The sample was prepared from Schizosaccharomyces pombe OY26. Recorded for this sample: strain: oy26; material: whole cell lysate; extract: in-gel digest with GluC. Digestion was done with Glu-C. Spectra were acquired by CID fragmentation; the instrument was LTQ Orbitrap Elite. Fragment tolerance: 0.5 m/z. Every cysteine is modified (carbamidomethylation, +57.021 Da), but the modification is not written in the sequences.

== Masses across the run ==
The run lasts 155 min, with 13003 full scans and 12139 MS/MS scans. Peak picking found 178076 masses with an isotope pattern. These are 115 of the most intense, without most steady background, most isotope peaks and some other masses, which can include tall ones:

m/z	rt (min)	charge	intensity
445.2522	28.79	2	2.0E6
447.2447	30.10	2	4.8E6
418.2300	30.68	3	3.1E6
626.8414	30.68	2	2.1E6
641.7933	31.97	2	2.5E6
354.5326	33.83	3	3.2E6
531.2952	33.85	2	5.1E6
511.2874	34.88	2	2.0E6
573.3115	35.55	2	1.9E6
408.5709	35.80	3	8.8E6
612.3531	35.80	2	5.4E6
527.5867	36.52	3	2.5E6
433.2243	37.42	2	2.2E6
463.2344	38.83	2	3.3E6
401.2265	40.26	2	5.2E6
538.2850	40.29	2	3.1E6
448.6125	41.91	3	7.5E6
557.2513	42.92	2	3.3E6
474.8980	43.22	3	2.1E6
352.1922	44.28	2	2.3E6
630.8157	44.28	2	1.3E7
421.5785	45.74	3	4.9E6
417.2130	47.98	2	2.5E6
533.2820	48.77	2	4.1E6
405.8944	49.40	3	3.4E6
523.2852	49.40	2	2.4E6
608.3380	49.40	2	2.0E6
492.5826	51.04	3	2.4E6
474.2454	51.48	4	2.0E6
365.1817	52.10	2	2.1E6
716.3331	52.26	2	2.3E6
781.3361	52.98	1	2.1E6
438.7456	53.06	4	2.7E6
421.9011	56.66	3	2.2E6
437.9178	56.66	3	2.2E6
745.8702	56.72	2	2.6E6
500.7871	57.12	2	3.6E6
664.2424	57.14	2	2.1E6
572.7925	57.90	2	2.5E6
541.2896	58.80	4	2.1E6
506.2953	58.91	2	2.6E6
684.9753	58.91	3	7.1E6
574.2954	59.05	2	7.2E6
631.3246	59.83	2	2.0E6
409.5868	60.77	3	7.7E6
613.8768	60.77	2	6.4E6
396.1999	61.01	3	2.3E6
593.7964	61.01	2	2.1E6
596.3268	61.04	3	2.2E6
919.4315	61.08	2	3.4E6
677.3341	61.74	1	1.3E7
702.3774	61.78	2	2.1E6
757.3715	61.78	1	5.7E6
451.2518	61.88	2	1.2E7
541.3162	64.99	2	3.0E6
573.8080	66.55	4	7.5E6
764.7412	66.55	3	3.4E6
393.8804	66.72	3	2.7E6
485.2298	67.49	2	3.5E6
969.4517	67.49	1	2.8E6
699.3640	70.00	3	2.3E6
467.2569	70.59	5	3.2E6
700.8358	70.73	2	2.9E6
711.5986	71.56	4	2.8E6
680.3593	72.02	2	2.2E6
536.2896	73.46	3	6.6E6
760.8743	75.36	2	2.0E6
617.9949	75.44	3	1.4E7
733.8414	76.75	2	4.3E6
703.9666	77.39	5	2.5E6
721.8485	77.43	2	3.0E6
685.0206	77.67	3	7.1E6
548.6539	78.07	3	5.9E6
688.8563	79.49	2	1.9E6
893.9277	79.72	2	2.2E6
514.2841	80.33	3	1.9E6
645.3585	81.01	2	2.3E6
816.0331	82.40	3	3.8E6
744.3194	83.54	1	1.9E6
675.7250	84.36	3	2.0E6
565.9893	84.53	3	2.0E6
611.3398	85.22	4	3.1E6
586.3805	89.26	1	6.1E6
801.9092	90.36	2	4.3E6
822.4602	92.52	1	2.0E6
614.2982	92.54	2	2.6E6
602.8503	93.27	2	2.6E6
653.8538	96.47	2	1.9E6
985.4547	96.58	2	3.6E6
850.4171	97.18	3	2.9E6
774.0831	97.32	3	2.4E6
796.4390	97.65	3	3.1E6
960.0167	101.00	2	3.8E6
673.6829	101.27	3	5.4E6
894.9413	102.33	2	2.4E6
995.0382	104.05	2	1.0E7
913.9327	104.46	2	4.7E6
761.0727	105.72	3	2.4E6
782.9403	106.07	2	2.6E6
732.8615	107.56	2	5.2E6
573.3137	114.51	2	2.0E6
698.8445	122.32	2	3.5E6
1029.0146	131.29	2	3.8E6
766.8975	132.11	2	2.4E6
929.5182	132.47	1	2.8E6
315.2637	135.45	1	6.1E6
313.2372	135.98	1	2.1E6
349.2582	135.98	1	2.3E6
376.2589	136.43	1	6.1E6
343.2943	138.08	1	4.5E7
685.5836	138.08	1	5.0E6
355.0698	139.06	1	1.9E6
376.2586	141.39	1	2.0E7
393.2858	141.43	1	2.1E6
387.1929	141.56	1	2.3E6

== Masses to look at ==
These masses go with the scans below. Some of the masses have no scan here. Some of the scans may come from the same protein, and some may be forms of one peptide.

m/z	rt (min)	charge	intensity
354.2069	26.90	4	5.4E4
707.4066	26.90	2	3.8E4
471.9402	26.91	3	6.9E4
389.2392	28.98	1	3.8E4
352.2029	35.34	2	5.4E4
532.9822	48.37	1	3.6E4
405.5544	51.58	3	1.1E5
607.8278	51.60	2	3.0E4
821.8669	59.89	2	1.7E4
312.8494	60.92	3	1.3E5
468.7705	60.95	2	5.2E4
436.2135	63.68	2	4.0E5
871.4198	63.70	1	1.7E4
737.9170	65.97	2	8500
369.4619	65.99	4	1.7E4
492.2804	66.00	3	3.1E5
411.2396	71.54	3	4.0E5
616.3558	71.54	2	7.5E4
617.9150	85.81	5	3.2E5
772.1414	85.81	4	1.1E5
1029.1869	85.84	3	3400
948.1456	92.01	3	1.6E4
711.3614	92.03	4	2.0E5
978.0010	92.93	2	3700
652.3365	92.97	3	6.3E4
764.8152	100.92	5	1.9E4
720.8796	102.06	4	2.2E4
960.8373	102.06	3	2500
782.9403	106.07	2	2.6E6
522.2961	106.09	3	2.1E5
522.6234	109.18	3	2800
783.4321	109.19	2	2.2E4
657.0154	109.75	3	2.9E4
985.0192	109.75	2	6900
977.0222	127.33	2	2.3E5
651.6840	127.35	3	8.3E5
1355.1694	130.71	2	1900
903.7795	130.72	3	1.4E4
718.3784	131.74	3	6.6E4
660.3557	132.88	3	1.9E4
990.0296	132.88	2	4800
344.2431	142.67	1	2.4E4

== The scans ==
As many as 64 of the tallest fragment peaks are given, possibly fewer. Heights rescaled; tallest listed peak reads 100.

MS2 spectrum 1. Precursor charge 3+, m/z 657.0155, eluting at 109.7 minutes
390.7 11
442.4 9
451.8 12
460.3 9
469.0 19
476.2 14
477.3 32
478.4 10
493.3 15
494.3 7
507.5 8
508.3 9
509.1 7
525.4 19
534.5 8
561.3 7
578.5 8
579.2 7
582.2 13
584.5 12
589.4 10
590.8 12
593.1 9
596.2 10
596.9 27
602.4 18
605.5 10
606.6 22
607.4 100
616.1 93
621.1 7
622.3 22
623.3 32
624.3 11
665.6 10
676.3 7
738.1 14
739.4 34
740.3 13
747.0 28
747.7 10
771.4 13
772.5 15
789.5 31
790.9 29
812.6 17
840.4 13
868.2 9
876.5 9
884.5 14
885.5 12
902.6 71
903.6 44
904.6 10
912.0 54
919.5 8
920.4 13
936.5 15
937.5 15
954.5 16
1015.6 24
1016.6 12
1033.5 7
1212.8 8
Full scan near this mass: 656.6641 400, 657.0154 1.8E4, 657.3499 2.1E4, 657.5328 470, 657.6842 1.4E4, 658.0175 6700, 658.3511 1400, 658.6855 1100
Peak assignments: 442.4 b4 | 451.8 b8^2+ | 469.0 y8-H2O^2+ | 477.3 y4 | 478.4 y4 M+1 | 508.3 b9^2+ | 534.5 y9^2+ | 561.3 a5 | 589.4 b5 | 590.8 y10^2+ | 616.1 b11^2+ | 622.3 y5-H2O | 623.3 y5-NH3 | 624.3 y5-NH3 M+1 | 665.6 b12^2+ | 676.3 b6 | 738.1 b13-H2O^2+ | 739.4 y6 | 740.3 y6 M+1 | 747.0 b13^2+ | 771.4 b7-H2O | 772.5 b7-NH3 | 789.5 b7 | 840.4 y7 | 884.5 b8-H2O | 902.6 b8 | 903.6 b8 M+1 | 912.0 b16^2+ | 936.5 y8-H2O | 937.5 y8-NH3 | 954.5 y8 | 1015.6 b9 | 1016.6 b9 M+1 | 1212.8 b11-H2O
First choice: ISQLM[Oxidation]SLIINTVYSNKE, 0.99
Protein: Heat shock protein 90 homolog (swo1, P41887)

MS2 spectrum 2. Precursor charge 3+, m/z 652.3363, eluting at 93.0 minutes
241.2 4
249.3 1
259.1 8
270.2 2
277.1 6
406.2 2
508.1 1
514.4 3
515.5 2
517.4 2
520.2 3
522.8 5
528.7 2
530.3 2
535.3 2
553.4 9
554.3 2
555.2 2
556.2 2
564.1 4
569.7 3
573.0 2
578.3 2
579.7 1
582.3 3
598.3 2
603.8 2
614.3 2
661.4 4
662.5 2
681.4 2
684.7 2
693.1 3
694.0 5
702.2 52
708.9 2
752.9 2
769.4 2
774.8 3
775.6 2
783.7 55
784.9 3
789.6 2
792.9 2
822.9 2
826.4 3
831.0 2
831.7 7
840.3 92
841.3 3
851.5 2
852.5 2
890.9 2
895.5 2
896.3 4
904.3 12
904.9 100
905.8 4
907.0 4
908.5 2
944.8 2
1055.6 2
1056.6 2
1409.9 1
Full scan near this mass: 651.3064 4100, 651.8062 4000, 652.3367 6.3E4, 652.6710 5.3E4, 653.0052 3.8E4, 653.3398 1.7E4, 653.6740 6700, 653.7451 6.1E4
Peak assignments: 259.1 y2-H2O | 277.1 y2 | 535.3 y4-H2O | 553.4 y4 | 554.3 y4 M+1 | 661.4 b5 | 662.5 b5 M+1 | 693.1 b11-H2O^2+ | 702.2 b11^2+ | 783.7 b12^2+ | 840.3 b13^2+ | 895.5 b14-H2O^2+ | 904.9 b14^2+
First choice: IRLFMKEDQLQYLEE, 0.99
Protein: Heat shock protein 90 homolog (swo1, P41887)

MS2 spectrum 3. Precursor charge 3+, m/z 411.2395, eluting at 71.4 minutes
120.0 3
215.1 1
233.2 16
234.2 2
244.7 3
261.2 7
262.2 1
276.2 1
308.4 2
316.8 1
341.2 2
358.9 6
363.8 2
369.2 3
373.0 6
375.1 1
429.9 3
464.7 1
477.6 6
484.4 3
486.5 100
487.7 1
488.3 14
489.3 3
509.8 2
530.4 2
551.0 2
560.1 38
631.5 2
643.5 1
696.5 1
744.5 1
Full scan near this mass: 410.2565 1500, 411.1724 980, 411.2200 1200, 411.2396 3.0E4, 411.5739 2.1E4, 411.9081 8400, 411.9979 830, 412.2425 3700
Peak assignments: 120.0 imm(F) | 233.2 a2 | 244.7 y4^2+ | 261.2 b2 | 363.8 b6-H2O^2+ | 429.9 y7^2+ | 477.6 y8-H2O^2+ | 486.5 y8^2+ | 488.3 y4 | 489.3 y4 M+1 | 530.4 b4 | 560.1 y9^2+ | 643.5 b5 | 744.5 b6
First choice: LFIRITPDKE, 0.99
Protein: Heat shock protein 90 homolog (swo1, P41887)

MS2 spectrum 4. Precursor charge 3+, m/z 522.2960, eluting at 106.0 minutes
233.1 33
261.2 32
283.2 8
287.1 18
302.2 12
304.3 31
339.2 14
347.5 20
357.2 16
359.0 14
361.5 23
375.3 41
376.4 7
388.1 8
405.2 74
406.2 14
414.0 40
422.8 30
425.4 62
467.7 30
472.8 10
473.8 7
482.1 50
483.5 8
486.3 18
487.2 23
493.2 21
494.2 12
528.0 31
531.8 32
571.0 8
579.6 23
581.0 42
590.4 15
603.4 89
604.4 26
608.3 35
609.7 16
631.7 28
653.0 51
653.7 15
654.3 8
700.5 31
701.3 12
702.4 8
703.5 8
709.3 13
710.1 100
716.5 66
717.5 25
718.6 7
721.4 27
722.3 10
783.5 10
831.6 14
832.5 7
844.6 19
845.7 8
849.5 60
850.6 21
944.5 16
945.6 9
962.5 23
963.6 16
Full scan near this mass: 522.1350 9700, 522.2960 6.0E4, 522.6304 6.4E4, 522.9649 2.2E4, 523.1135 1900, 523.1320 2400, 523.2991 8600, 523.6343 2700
Peak assignments: 233.1 a2 | 261.2 b2 | 287.1 y2-NH3 | 302.2 y5^2+ | 304.3 y2 | 359.0 y6^2+ | 361.5 b6^2+ | 388.1 y3-NH3 | 405.2 y3 | 406.2 y3 M+1 | 422.8 y7^2+ | 425.4 b7^2+ | 472.8 b8-H2O^2+ | 482.1 b8^2+ | 486.3 y4-H2O | 493.2 b4-H2O | 528.0 y9^2+ | 581.0 b10^2+ | 590.4 b5-H2O | 603.4 y5 | 604.4 y5 M+1 | 608.3 b5 | 609.7 y10^2+ | 631.7 b11^2+ | 653.0 y11^2+ | 700.5 b12-H2O^2+ or y12-H2O^2+ | 703.5 b6-H2O | 709.3 y12^2+ or b12^2+ | 716.5 y6 | 717.5 y6 M+1 | 721.4 b6 | 722.3 b6 M+1 | 844.6 y7 | 845.7 y7 M+1 | 849.5 b7 | 850.6 b7 M+1 | 944.5 b8-H2O | 945.6 b8-H2O M+1 | 962.5 b8 | 963.6 b8 M+1
First choice: FISYPIQLVVTRE, 0.99
Protein: Heat shock protein 90 homolog (swo1, P41887)

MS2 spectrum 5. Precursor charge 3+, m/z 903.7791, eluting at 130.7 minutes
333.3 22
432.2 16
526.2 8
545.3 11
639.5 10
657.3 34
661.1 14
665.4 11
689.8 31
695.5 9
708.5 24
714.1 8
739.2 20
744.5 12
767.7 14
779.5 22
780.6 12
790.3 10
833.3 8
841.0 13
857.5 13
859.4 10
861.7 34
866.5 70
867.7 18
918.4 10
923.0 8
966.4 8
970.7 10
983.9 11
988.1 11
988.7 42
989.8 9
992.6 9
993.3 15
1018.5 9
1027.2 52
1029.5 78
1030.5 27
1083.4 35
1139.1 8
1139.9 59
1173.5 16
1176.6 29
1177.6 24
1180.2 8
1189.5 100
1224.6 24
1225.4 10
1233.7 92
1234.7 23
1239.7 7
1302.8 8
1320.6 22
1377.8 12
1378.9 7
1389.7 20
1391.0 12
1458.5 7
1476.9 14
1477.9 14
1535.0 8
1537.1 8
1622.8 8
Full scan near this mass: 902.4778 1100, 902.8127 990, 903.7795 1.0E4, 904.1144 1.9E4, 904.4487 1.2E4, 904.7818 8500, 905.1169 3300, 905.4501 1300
Peak assignments: 333.3 y3 | 432.2 y4 | 526.2 b7-H2O | 545.3 y5 | 657.3 b8 | 661.1 b14^2+ | 689.8 b15^2+ | 695.5 y13^2+ | 708.5 y6 | 739.2 b16^2+ | 744.5 b9 | 767.7 b17^2+ | 779.5 y7 | 780.6 y7 M+1 | 833.3 y15^2+ | 841.0 b18^2+ | 857.5 b10-H2O | 861.7 y16^2+ | 866.5 y8 | 918.4 y17^2+ | 966.4 b20^2+ | 983.9 y18^2+ | 988.7 b11 | 989.8 b11 M+1 | 992.6 b21-H2O^2+ | 1027.2 y19^2+ | 1029.5 y9 | 1030.5 y9 M+1 | 1083.4 b22^2+ or y20^2+ | 1139.9 b23^2+ | 1173.5 b13 | 1176.6 y10 | 1177.6 y10 M+1 | 1180.2 b24-H2O^2+ | 1189.5 b24^2+ | 1224.6 b25^2+ | 1233.7 y11 | 1234.7 y11 M+1 | 1239.7 y24-H2O^2+ | 1320.6 b14 | 1377.8 b15 | 1378.9 b15 M+1 | 1389.7 y13
First choice: AAASGADISMIGQFGVGFYSAYLVADK, 0.99
Protein: Heat shock protein 90 homolog (swo1, P41887)

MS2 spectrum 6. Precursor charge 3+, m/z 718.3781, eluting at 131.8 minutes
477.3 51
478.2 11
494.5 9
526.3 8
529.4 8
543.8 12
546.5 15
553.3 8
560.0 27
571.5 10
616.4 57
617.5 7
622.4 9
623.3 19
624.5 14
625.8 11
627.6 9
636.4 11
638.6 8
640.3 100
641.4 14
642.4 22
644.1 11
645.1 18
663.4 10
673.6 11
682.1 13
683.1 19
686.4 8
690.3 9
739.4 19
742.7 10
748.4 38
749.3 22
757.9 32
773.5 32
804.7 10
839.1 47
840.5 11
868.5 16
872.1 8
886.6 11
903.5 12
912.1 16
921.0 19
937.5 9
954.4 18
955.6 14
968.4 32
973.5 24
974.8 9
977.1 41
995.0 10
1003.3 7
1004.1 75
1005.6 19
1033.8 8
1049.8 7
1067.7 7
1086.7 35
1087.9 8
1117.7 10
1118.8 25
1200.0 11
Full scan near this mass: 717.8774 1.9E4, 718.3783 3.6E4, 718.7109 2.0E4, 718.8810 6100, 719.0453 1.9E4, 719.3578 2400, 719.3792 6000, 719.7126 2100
Relative to scan 1, the neutral mass is about 184.09 Da heavier. Shared peaks include that scan's y4, y6, y7 and y8. Shifted by that mass, divided by the ion's charge: that scan's b5 to 773.5 (b7 here), b7 to 973.5 (b9 here), b8 to 1086.7 (b10 here), b8^2+ to 543.8 (b10^2+ here), b12^2+ to 757.9 (b14^2+ here).
Peak assignments: 477.3 y4 | 478.2 y4 M+1 | 529.4 b5 | 543.8 b10^2+ | 622.4 y5-H2O | 623.3 y5-NH3 | 638.6 y11-H2O^2+ | 640.3 y5 | 641.4 y5 M+1 | 642.4 b6 | 739.4 y6 | 748.4 b14-H2O^2+ | 757.9 b14^2+ | 773.5 b7 | 839.1 b15^2+ | 840.5 y7 | 937.5 y8-NH3 | 954.4 y8 | 955.6 y8 M+1 | 973.5 b9 | 977.1 y17^2+ | 1067.7 y9 | 1086.7 b10 | 1087.9 b10 M+1
First choice: AEISQLMSLIINTVYSNKE, 0.99
Protein: Heat shock protein 90 homolog (swo1, P41887)

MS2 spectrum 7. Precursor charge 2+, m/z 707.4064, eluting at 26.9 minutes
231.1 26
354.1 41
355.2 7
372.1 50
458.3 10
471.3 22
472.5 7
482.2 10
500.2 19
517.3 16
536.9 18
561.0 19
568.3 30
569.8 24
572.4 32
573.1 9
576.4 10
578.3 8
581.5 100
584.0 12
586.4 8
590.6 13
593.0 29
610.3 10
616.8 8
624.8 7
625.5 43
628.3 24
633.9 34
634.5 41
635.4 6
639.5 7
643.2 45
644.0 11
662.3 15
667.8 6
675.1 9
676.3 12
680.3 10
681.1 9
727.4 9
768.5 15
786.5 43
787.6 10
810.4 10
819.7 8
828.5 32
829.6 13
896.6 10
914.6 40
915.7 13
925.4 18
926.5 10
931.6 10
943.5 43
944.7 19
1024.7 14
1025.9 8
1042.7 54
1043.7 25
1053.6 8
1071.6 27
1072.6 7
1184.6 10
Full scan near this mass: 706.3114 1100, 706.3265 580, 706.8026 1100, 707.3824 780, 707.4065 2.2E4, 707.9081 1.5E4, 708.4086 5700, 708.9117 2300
Peak assignments: 354.1 y3-H2O | 372.1 y3 | 471.3 b4 | 500.2 y4 | 568.3 b5-H2O | 586.4 b5 | 590.6 b10^2+ | 593.0 y10^2+ | 610.3 y5-H2O | 628.3 y5 | 633.9 b11^2+ | 643.2 y11^2+ | 727.4 y6 | 768.5 b7-H2O | 786.5 b7 | 787.6 b7 M+1 | 810.4 y7-H2O | 828.5 y7 | 829.6 y7 M+1 | 896.6 b8-H2O | 914.6 b8 | 915.7 b8 M+1 | 925.4 y8-H2O | 943.5 y8 | 1024.7 b9-H2O | 1025.9 b9-H2O M+1 | 1042.7 b9 | 1043.7 b9 M+1 | 1053.6 y9-H2O | 1071.6 y9 | 1072.6 y9 M+1 | 1184.6 y10
First choice: KTIKDTVKKHSE, 0.99
Protein: Heat shock protein 90 homolog (swo1, P41887)

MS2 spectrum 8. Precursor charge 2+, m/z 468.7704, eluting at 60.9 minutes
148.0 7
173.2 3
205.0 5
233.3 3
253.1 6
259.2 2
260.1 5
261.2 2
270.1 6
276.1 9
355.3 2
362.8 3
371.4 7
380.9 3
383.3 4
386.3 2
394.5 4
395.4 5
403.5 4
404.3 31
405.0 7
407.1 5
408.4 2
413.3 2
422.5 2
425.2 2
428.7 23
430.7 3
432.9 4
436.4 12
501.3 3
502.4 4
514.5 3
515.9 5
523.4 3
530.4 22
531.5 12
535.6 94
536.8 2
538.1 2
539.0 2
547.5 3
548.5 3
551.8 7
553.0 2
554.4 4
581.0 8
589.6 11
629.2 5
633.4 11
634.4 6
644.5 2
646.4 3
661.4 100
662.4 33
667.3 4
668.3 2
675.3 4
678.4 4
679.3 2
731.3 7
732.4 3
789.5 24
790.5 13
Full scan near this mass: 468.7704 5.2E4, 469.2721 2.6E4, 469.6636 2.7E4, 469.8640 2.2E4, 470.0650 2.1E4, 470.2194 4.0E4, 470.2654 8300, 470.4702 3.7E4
Peak assignments: 148.0 y1 | 253.1 b2-NH3 | 270.1 b2 | 276.1 y2 | 355.3 a3 | 383.3 b3 | 407.1 y3 | 530.4 b4 | 633.4 a5 | 661.4 b5 | 662.4 b5 M+1 | 667.3 y5 | 789.5 b6 | 790.5 b6 M+1
First choice: IRLFMKE, 0.99
Protein: Heat shock protein 90 homolog (swo1, P41887)

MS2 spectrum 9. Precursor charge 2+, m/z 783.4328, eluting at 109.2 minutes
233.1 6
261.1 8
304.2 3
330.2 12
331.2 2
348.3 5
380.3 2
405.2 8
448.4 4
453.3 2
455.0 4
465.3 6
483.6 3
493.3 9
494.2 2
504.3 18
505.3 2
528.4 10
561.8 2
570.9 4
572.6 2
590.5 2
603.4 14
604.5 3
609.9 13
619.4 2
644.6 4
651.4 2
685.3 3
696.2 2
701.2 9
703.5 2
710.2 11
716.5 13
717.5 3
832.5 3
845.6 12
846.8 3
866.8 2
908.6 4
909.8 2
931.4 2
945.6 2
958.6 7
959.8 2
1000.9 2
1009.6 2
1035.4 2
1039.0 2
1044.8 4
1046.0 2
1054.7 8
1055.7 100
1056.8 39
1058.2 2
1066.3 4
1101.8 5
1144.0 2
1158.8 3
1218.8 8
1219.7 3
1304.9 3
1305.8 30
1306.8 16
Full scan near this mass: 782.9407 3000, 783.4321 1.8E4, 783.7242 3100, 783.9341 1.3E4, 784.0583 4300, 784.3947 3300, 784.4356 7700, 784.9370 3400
Compared with scan 4, the neutral mass is about 0.98 Da heavier. Shared peaks include that scan's b2, y2, y3, y5, y6, y9^2+ and y10^2+.
Peak assignments: 233.1 a2 | 261.1 b2 | 304.2 y2 | 330.2 b3-H2O | 348.3 b3 | 405.2 y3 | 493.3 b4-H2O | 494.2 b4-H2O M+1 | 504.3 y4 | 505.3 y4 M+1 | 528.4 y9^2+ | 603.4 y5 | 604.5 y5 M+1 | 609.9 y10^2+ | 701.2 y12-H2O^2+ or b12-H2O^2+ | 703.5 b6-H2O | 710.2 y12^2+ or b12^2+ | 716.5 y6 | 717.5 y6 M+1 | 832.5 b7-H2O | 845.6 y7 | 846.8 y7 M+1 | 945.6 b8-H2O | 958.6 y8 | 959.8 y8 M+1 | 1044.8 b9-H2O | 1046.0 b9-H2O M+1 | 1055.7 y9 | 1056.8 y9 M+1 | 1218.8 y10 | 1219.7 y10 M+1 | 1305.8 y11 | 1306.8 y11 M+1
First choice: FISYPIQ[Deamidated]LVVTRE, 0.99
Protein: Heat shock protein 90 homolog (swo1, P41887)

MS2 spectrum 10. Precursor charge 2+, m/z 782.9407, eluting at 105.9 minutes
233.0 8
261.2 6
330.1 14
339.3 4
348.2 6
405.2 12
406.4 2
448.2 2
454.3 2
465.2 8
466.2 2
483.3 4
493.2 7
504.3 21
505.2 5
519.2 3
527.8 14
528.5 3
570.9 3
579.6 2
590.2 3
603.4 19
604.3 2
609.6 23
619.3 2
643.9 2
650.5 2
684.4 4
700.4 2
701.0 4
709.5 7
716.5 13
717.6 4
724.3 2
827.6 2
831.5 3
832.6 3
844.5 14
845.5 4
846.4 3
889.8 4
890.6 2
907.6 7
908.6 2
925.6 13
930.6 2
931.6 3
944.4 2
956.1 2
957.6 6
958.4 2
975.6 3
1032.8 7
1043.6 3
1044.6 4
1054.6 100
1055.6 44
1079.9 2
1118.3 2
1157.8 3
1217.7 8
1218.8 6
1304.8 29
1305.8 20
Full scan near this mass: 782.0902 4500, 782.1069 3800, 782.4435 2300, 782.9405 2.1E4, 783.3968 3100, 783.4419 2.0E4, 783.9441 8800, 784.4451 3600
Same neutral mass as scan 4, at another charge and at about the same time. Shared peaks include that scan's b2, y3, y5, y6, y7, y9^2+ and y10^2+.
Peak assignments: 233.0 a2 | 261.2 b2 | 330.1 b3-H2O | 348.2 b3 | 405.2 y3 | 483.3 a4 | 493.2 b4-H2O | 504.3 y4 | 505.2 y4 M+1 | 527.8 y9^2+ | 590.2 b5-H2O | 603.4 y5 | 604.3 y5 M+1 | 609.6 y10^2+ | 716.5 y6 | 717.6 y6 M+1 | 831.5 b7-H2O | 844.5 y7 | 845.5 y7 M+1 | 957.6 y8 | 958.4 y8 M+1 | 1043.6 b9-H2O | 1044.6 b9-NH3 | 1054.6 y9 | 1055.6 y9 M+1 | 1217.7 y10 | 1218.8 y10 M+1 | 1304.8 y11 | 1305.8 y11 M+1
First choice: FISYPIQLVVTRE, 0.99
Protein: Heat shock protein 90 homolog (swo1, P41887)

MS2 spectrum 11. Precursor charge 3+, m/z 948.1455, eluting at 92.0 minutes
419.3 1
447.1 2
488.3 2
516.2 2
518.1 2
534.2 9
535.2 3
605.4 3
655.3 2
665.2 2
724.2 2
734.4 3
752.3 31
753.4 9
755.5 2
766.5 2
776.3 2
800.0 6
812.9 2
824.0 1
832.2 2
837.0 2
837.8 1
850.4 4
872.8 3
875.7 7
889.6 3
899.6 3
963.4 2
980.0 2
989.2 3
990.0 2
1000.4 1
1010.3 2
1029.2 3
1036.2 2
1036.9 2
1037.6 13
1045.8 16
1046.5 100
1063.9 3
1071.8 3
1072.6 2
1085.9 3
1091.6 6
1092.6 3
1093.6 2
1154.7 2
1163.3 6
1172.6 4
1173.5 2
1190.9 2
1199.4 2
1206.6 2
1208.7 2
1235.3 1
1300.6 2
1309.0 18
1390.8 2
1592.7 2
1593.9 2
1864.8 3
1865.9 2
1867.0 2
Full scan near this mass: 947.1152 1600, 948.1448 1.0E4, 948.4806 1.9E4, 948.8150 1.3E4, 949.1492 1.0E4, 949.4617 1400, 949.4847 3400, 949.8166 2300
Peak assignments: 518.1 y5 | 534.2 y10^2+ | 655.3 y6 | 734.4 y7-H2O | 752.3 y7 | 753.4 y7 M+1 | 1046.5 b19^2+ | 1071.8 y19^2+ | 1163.3 b21^2+ | 1172.6 y21^2+ | 1309.0 y24^2+
First choice: LISNASDALDKIRYQSLSDPHALDAE, 0.90
Protein: Heat shock protein 90 homolog (swo1, P41887)

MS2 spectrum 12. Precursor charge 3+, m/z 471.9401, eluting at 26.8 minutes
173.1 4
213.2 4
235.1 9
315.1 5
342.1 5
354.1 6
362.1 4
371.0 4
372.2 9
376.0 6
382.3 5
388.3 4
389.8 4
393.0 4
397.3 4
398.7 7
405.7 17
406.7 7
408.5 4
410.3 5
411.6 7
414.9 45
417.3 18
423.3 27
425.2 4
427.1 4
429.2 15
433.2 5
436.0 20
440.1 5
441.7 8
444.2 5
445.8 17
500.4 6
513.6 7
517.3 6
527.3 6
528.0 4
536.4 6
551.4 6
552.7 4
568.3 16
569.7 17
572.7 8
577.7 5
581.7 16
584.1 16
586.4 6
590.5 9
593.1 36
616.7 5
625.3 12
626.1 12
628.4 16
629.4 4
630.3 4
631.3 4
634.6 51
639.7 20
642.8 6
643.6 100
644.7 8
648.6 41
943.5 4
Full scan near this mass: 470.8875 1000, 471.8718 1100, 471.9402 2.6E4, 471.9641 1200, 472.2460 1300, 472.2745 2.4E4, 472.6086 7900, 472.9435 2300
Same neutral mass as scan 7, at another charge and at about the same time. The peaks in common include that scan's b5, b10^2+, y3, y4, y5, y8, y10^2+ and y11^2+.
Peak assignments: 235.1 y2 | 354.1 y3-H2O | 372.2 y3 | 405.7 y7-H2O^2+ | 414.9 y7^2+ | 423.3 b11^3+ or y11-H2O^3+ | 500.4 y4 | 536.4 y9^2+ | 568.3 b5-H2O | 581.7 b10-H2O^2+ or b10-NH3^2+ | 584.1 y10-H2O^2+ | 586.4 b5 | 590.5 b10^2+ | 593.1 y10^2+ | 625.3 b11-H2O^2+ or b11-NH3^2+ | 628.4 y5 | 629.4 y5 M+1 | 643.6 y11^2+ | 943.5 y8
First choice: KTIKDTVKKHSE, 0.99
Protein: Heat shock protein 90 homolog (swo1, P41887)

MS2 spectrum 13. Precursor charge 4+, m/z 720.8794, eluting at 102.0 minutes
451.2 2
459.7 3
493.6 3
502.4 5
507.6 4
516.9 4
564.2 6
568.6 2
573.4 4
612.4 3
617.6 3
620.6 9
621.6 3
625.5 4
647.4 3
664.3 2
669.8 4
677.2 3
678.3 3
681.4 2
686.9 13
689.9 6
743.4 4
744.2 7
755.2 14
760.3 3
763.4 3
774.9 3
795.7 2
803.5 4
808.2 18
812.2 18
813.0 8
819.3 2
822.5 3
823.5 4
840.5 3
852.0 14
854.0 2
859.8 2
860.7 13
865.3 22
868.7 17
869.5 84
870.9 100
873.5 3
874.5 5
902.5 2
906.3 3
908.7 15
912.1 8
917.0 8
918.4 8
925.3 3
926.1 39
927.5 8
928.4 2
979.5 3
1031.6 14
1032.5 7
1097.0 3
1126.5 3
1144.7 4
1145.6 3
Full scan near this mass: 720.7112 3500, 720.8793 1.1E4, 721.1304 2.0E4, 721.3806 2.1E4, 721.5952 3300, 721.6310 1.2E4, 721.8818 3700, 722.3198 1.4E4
Peak assignments: 620.6 y11^2+ | 686.9 b13^2+ | 755.2 y14^2+ | 808.2 y22^3+ | 812.2 y15^2+ | 840.5 y7 | 870.9 y24^3+ | 918.4 b9 | 927.5 y8 | 928.4 y8 M+1 | 1031.6 b10 | 1032.5 b10 M+1 | 1144.7 b11 | 1145.6 b11 M+1
First choice: TGIGMTKNDLINNLGVIAKSGTKQFME, 0.99
Protein: Heat shock protein 90 homolog (swo1, P41887)

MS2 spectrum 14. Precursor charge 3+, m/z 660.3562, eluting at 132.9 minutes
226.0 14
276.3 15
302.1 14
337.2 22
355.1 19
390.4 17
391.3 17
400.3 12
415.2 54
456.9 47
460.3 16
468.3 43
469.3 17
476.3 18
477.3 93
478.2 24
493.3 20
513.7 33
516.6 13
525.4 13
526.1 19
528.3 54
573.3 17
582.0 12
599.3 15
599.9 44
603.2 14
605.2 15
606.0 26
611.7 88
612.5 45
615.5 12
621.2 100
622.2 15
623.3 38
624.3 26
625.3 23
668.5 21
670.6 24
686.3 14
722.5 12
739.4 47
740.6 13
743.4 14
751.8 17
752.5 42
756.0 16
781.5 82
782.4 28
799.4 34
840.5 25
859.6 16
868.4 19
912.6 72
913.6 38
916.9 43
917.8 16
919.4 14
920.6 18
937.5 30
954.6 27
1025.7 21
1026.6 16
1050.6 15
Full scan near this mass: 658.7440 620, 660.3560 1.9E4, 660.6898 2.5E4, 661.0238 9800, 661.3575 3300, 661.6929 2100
Compared with scan 1, this peptide measures about 10.02 Da heavier. Shared peaks include that scan's y4, y6, y7 and y8. Moved by the same mass, divided by the ion's charge: scan 1's b7 to 799.4, b8 to 912.6, b8^2+ to 456.9, b9 to 1025.7, b9^2+ to 513.7.
Peak assignments: 276.3 y2 | 337.2 b3-H2O | 456.9 b8^2+ | 468.3 b4 | 469.3 b4 M+1 | 477.3 y4 | 478.2 y4 M+1 | 513.7 b9^2+ | 621.2 b11^2+ | 670.6 b12^2+ | 739.4 y6 | 781.5 b7-H2O | 799.4 b7 | 840.5 y7 | 912.6 b8 | 913.6 b8 M+1 | 916.9 b16^2+ | 920.6 y16^2+ | 954.6 y8 | 1025.7 b9 | 1026.6 b9 M+1
First choice: [Delta:H(2)C(2)]-ISQLMSLIINTVYSNKE, 0.85
Protein: Heat shock protein 90 homolog (swo1, P41887)

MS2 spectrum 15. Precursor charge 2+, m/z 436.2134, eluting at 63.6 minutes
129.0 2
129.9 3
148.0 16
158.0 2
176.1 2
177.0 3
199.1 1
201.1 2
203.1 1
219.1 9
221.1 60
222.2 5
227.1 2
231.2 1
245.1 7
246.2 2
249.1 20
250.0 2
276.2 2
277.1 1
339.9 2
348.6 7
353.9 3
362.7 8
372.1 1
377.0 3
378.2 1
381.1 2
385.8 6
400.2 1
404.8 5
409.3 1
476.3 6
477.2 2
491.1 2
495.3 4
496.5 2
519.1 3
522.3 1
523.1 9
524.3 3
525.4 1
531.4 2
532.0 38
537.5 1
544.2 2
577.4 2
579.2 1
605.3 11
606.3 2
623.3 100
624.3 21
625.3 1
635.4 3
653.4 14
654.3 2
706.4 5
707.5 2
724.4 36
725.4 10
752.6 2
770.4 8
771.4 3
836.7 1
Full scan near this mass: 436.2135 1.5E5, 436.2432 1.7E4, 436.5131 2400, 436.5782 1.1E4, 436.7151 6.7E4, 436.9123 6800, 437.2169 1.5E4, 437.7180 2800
Peak assignments: 148.0 y1 | 219.1 y2 | 221.1 a2 | 249.1 b2 | 362.7 b6^2+ | 385.8 y6^2+ | 495.3 y4 | 524.3 b4 | 525.4 b4 M+1 | 605.3 y5-H2O | 623.3 y5 | 624.3 y5 M+1 | 635.4 b5-H2O | 653.4 b5 | 654.3 b5 M+1 | 706.4 b6-H2O | 707.5 b6-H2O M+1 | 724.4 b6 | 725.4 b6 M+1 | 770.4 y6 | 771.4 y6 M+1
First choice: TFKFEAE, 0.99
Protein: Heat shock protein 90 homolog (swo1, P41887)

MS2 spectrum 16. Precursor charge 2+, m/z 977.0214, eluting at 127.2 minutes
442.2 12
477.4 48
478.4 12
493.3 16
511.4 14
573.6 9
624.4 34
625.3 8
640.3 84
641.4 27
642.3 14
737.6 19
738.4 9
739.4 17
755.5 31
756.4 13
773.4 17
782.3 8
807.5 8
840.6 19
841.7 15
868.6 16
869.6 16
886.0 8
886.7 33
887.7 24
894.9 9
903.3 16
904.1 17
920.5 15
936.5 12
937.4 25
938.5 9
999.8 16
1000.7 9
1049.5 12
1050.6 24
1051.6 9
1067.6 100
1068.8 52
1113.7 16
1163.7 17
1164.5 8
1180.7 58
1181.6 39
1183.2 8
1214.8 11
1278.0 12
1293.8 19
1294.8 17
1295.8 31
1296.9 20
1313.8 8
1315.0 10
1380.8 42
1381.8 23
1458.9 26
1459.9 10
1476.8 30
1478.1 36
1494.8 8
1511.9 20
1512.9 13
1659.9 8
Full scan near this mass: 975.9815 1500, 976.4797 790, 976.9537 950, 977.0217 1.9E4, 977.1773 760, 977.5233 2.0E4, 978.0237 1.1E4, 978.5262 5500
Relative to scan 1, this peptide measures about 16.00 Da lighter. The peaks in common include scan 1's b4, y4, y6 and y7. Shifted by that mass: scan 1's b5 to 573.6, b7 to 773.4, b8 to 886.7, b9 to 999.8.
Peak assignments: 442.2 b4 | 477.4 y4 | 478.4 y4 M+1 | 573.6 b5 | 640.3 y5 | 641.4 y5 M+1 | 739.4 y6 | 755.5 b7-H2O | 773.4 b7 | 840.6 y7 | 869.6 b8-NH3 | 886.7 b8 | 887.7 b8 M+1 | 920.5 y16^2+ | 936.5 y8-H2O | 999.8 b9 | 1000.7 b9 M+1 | 1050.6 y9-NH3 | 1051.6 y9-NH3 M+1 | 1067.6 y9 | 1113.7 b10 | 1163.7 y10-NH3 | 1180.7 y10 | 1181.6 y10 M+1 | 1214.8 b11 | 1293.8 y11 | 1294.8 y11 M+1 | 1295.8 b12-H2O | 1296.9 b12-H2O M+1 | 1313.8 b12 | 1380.8 y12 | 1381.8 y12 M+1 | 1458.9 b13-H2O | 1476.8 b13 | 1494.8 y13-NH3 | 1511.9 y13 | 1512.9 y13 M+1 | 1659.9 b15-H2O
First choice: ISQLMSLIINTVYSNKE, 0.99
Protein: Heat shock protein 90 homolog (swo1, P41887)

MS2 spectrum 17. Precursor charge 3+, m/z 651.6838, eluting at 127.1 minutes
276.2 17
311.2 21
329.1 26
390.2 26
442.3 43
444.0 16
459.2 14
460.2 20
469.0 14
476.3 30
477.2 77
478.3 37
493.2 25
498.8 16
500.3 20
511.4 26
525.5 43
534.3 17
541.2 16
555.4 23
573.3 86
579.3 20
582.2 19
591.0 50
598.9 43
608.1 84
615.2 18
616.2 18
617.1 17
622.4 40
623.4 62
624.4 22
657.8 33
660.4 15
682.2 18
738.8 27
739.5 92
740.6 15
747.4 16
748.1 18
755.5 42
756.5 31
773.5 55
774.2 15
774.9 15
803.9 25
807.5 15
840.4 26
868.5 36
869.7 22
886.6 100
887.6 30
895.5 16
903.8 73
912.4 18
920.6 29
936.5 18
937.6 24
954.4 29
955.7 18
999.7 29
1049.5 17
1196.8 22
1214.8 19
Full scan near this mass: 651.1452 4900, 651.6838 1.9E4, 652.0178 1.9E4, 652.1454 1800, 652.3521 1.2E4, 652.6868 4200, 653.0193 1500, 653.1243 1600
The same neutral mass as scan 16, at another charge and at about the same time. Shared peaks include scan 16's b7, b8, b9, b11, y4, y6, y7 and y16^2+.
Peak assignments: 276.2 y2 | 311.2 b3-H2O | 329.1 b3 | 390.2 y3 | 442.3 b4 | 444.0 b8^2+ | 459.2 y4-H2O | 460.2 y4-NH3 | 469.0 y8-H2O^2+ | 477.2 y4 | 500.3 b9^2+ | 534.3 y9^2+ | 555.4 b5-H2O | 573.3 b5 | 591.0 y10^2+ | 598.9 b11-H2O^2+ | 608.1 b11^2+ | 657.8 b12^2+ | 660.4 b6 | 739.5 y6 | 740.6 y6 M+1 | 773.5 b7 | 840.4 y7 | 886.6 b8 | 887.6 b8 M+1 | 903.8 b16^2+ | 920.6 y16^2+ | 954.4 y8 | 999.7 b9 | 1049.5 y9-H2O | 1214.8 b11
First choice: ISQLMSLIINTVYSNKE, 0.99
Protein: Heat shock protein 90 homolog (swo1, P41887)

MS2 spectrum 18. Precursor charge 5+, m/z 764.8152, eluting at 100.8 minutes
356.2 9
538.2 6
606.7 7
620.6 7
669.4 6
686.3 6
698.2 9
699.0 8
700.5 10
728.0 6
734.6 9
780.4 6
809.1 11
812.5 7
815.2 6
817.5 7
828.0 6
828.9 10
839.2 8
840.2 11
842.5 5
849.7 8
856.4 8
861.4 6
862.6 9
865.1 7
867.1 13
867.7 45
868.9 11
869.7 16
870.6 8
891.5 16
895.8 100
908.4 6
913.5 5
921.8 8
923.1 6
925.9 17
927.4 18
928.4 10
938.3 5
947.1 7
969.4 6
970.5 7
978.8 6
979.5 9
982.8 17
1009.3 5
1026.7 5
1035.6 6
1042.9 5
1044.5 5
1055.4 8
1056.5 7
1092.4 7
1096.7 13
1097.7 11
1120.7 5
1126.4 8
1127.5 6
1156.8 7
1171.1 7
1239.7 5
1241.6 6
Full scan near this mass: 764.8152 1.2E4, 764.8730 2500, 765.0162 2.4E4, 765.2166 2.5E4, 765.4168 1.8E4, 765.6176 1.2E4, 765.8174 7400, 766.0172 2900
Peak assignments: 356.2 b3 | 669.4 b6 | 700.5 b13^2+ | 809.1 b22^3+ | 925.9 y17^2+ | 927.4 y8 | 928.4 y8 M+1 | 1055.4 y9 | 1056.5 y9 M+1 | 1096.7 y20^2+ | 1126.4 y10 | 1127.5 y10 M+1 | 1156.8 b21^2+ | 1239.7 y11 | 1241.6 b23^2+
First choice: NKILSIRDTGIGMTKNDLINNLGVIAKSGTKQFME, 0.90
Protein: Heat shock protein 90 homolog (swo1, P41887)

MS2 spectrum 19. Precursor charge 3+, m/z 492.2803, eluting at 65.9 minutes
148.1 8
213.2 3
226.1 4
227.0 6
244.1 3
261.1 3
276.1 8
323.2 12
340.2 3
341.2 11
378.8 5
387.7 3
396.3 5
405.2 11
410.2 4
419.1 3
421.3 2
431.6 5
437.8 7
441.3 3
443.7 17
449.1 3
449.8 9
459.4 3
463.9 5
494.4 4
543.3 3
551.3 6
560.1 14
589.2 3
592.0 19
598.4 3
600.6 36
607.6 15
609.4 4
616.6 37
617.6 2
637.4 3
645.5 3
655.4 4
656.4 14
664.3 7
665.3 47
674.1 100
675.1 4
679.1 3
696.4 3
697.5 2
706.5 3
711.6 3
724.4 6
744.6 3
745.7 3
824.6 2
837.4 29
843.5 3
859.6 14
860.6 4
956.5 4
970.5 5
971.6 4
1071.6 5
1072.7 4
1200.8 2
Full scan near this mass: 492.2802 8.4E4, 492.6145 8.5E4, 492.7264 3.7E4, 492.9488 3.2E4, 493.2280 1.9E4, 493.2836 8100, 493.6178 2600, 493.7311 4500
Peak assignments: 148.1 y1 | 226.1 b2-H2O | 244.1 b2 | 276.1 y2 | 340.2 b3-NH3 | 449.8 y11^3+ | 494.4 b8^2+ | 560.1 y9^2+ | 589.2 y5 | 600.6 b10^2+ | 607.6 y10-H2O^2+ | 616.6 y10^2+ | 665.3 y11-H2O^2+ or y11-NH3^2+ | 674.1 y11^2+
First choice: KDLFIRITPDKE, 0.99
Protein: Heat shock protein 90 homolog (swo1, P41887)

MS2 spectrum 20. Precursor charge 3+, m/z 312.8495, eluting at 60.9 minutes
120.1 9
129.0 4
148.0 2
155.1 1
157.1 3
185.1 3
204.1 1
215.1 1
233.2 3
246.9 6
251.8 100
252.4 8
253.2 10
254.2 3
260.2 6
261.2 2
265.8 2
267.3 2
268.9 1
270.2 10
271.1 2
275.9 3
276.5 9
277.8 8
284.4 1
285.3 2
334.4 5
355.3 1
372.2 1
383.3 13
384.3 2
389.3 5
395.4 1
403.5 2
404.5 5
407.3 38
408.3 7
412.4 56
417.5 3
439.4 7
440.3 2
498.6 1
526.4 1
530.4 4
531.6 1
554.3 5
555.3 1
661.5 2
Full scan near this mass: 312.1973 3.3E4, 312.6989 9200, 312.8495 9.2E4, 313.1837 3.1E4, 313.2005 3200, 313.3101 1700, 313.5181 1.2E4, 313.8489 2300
The same neutral mass as scan 8, at another charge and at about the same time. Recurring here: scan 8's b2, b3, b4, b5 and y3.
Peak assignments: 120.1 imm(F) | 252.4 b2-H2O | 253.2 b2-NH3 | 270.2 b2 | 277.8 y4^2+ | 334.4 y5^2+ | 383.3 b3 | 384.3 b3 M+1 | 389.3 y3-H2O | 407.3 y3 | 408.3 y3 M+1 | 412.4 y6^2+ | 530.4 b4 | 531.6 b4 M+1 | 554.3 y4 | 555.3 y4 M+1 | 661.5 b5
First choice: IRLFMKE, 0.99
Protein: Heat shock protein 90 homolog (swo1, P41887)

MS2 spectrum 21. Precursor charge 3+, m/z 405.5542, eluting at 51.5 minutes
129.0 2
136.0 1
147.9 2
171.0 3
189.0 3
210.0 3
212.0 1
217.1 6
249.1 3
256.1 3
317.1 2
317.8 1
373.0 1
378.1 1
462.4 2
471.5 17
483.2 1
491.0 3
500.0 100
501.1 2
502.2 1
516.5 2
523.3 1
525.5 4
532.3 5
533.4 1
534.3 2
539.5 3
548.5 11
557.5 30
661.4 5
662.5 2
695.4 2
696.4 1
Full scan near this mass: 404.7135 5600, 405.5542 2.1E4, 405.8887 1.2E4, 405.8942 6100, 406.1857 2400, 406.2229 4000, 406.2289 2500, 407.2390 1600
Peak assignments: 147.9 y1 | 189.0 a2 | 217.1 b2 | 249.1 y2 | 256.1 b3-H2O | 471.5 y8^2+ | 500.0 y9^2+ | 534.3 b10^2+ | 548.5 y10-H2O^2+ | 557.5 y10^2+
First choice: TDGPRLLRGTE, 0.99
Protein: Heat shock protein 90 homolog (swo1, P41887)

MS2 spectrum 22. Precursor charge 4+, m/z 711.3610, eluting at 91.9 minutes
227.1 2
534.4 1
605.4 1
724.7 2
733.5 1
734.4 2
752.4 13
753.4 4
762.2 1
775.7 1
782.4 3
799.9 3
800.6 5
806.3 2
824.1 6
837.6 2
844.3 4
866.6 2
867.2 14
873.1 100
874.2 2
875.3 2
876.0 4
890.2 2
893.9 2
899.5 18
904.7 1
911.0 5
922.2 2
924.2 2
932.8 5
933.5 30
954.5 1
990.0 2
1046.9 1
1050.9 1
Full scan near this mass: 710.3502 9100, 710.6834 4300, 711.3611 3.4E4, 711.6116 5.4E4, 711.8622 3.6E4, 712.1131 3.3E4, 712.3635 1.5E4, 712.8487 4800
Peak assignments: 752.4 y7 | 753.4 y7 M+1 | 782.4 y21^3+ | 867.2 y8 | 873.1 y24^3+ | 899.5 b25^3+
First choice: LISNASDALDKIRYQSLSDPHALDAE, 0.90
Protein: Heat shock protein 90 homolog (swo1, P41887)

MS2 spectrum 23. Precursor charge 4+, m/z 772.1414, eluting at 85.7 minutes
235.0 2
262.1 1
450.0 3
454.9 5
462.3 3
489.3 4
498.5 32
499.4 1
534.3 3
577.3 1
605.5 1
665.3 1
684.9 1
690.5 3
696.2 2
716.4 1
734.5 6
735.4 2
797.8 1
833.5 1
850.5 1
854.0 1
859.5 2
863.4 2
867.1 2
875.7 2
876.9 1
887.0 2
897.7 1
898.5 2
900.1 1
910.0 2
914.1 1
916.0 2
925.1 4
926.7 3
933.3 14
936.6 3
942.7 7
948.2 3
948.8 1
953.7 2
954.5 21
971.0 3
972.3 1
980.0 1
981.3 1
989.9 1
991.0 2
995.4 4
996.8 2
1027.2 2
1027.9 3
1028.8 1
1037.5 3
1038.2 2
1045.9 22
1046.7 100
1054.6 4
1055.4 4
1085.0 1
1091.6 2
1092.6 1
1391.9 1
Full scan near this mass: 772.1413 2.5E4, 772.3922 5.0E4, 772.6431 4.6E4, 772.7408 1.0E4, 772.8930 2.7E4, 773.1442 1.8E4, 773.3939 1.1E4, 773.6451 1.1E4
Peak assignments: 450.0 y8^2+ | 462.3 y4 | 498.5 y9^2+ | 734.5 y19^3+ | 863.4 y23^3+ | 887.0 y24^3+ | 925.1 y25^3+ | 995.4 y9 | 1045.9 b19^2+
First choice: LISNASDALDKIRYQSLSDPHALDAEKD, 0.90
Protein: Heat shock protein 90 homolog (swo1, P41887)

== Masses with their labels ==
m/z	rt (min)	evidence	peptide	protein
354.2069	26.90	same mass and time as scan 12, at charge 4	KTIKDTVKKHSE	swo1
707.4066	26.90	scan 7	KTIKDTVKKHSE	swo1
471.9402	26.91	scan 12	KTIKDTVKKHSE	swo1
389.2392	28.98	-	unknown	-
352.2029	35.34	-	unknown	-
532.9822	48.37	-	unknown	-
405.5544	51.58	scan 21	TDGPRLLRGTE	swo1
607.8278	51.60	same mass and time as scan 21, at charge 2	TDGPRLLRGTE	swo1
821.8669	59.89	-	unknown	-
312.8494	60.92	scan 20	IRLFMKE	swo1
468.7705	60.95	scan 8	IRLFMKE	swo1
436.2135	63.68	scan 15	TFKFEAE	swo1
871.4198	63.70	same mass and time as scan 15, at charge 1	TFKFEAE	swo1
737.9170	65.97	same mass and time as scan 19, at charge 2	KDLFIRITPDKE	swo1
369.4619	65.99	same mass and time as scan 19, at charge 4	KDLFIRITPDKE	swo1
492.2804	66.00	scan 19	KDLFIRITPDKE	swo1
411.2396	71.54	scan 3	LFIRITPDKE	swo1
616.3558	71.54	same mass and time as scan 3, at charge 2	LFIRITPDKE	swo1
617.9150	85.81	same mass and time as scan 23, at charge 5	LISNASDALDKIRYQSLSDPHALDAEKD	swo1
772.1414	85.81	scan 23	LISNASDALDKIRYQSLSDPHALDAEKD	swo1
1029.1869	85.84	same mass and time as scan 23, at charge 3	LISNASDALDKIRYQSLSDPHALDAEKD	swo1
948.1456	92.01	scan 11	LISNASDALDKIRYQSLSDPHALDAE	swo1
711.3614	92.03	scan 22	LISNASDALDKIRYQSLSDPHALDAE	swo1
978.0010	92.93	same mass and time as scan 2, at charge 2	IRLFMKEDQLQYLEE	swo1
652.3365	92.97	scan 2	IRLFMKEDQLQYLEE	swo1
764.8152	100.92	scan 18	NKILSIRDTGIGMTKNDLINNLGVIAKSGTKQFME	swo1
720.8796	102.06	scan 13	TGIGMTKNDLINNLGVIAKSGTKQFME	swo1
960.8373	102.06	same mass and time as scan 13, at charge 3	TGIGMTKNDLINNLGVIAKSGTKQFME	swo1
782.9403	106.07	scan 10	FISYPIQLVVTRE	swo1
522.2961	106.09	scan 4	FISYPIQLVVTRE	swo1
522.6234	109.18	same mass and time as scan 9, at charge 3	FISYPIQ[Deamidated]LVVTRE	swo1
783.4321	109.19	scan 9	FISYPIQ[Deamidated]LVVTRE	swo1
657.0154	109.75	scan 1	ISQLM[Oxidation]SLIINTVYSNKE	swo1
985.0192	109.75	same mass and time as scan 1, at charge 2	ISQLM[Oxidation]SLIINTVYSNKE	swo1
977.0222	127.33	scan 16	ISQLMSLIINTVYSNKE	swo1
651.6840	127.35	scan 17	ISQLMSLIINTVYSNKE	swo1
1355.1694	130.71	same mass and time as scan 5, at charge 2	AAASGADISMIGQFGVGFYSAYLVADK	swo1
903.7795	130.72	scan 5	AAASGADISMIGQFGVGFYSAYLVADK	swo1
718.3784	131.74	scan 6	AEISQLMSLIINTVYSNKE	swo1
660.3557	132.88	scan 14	[Delta:H(2)C(2)]-ISQLMSLIINTVYSNKE	swo1
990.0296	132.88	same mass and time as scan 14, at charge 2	[Delta:H(2)C(2)]-ISQLMSLIINTVYSNKE	swo1
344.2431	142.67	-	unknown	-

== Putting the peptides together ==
- Scans 1, 2, 3, 4, 5, 6, 7, 8, 9, 10, 11, 12, 13, 14, 15, 16, 17, 18, 19, 20, 21, 22 and 23: 15 peptides of Heat shock protein 90 homolog (swo1, P41887). These scans cover residues 6-29, 35-134 and 163-213 of its 704 residues.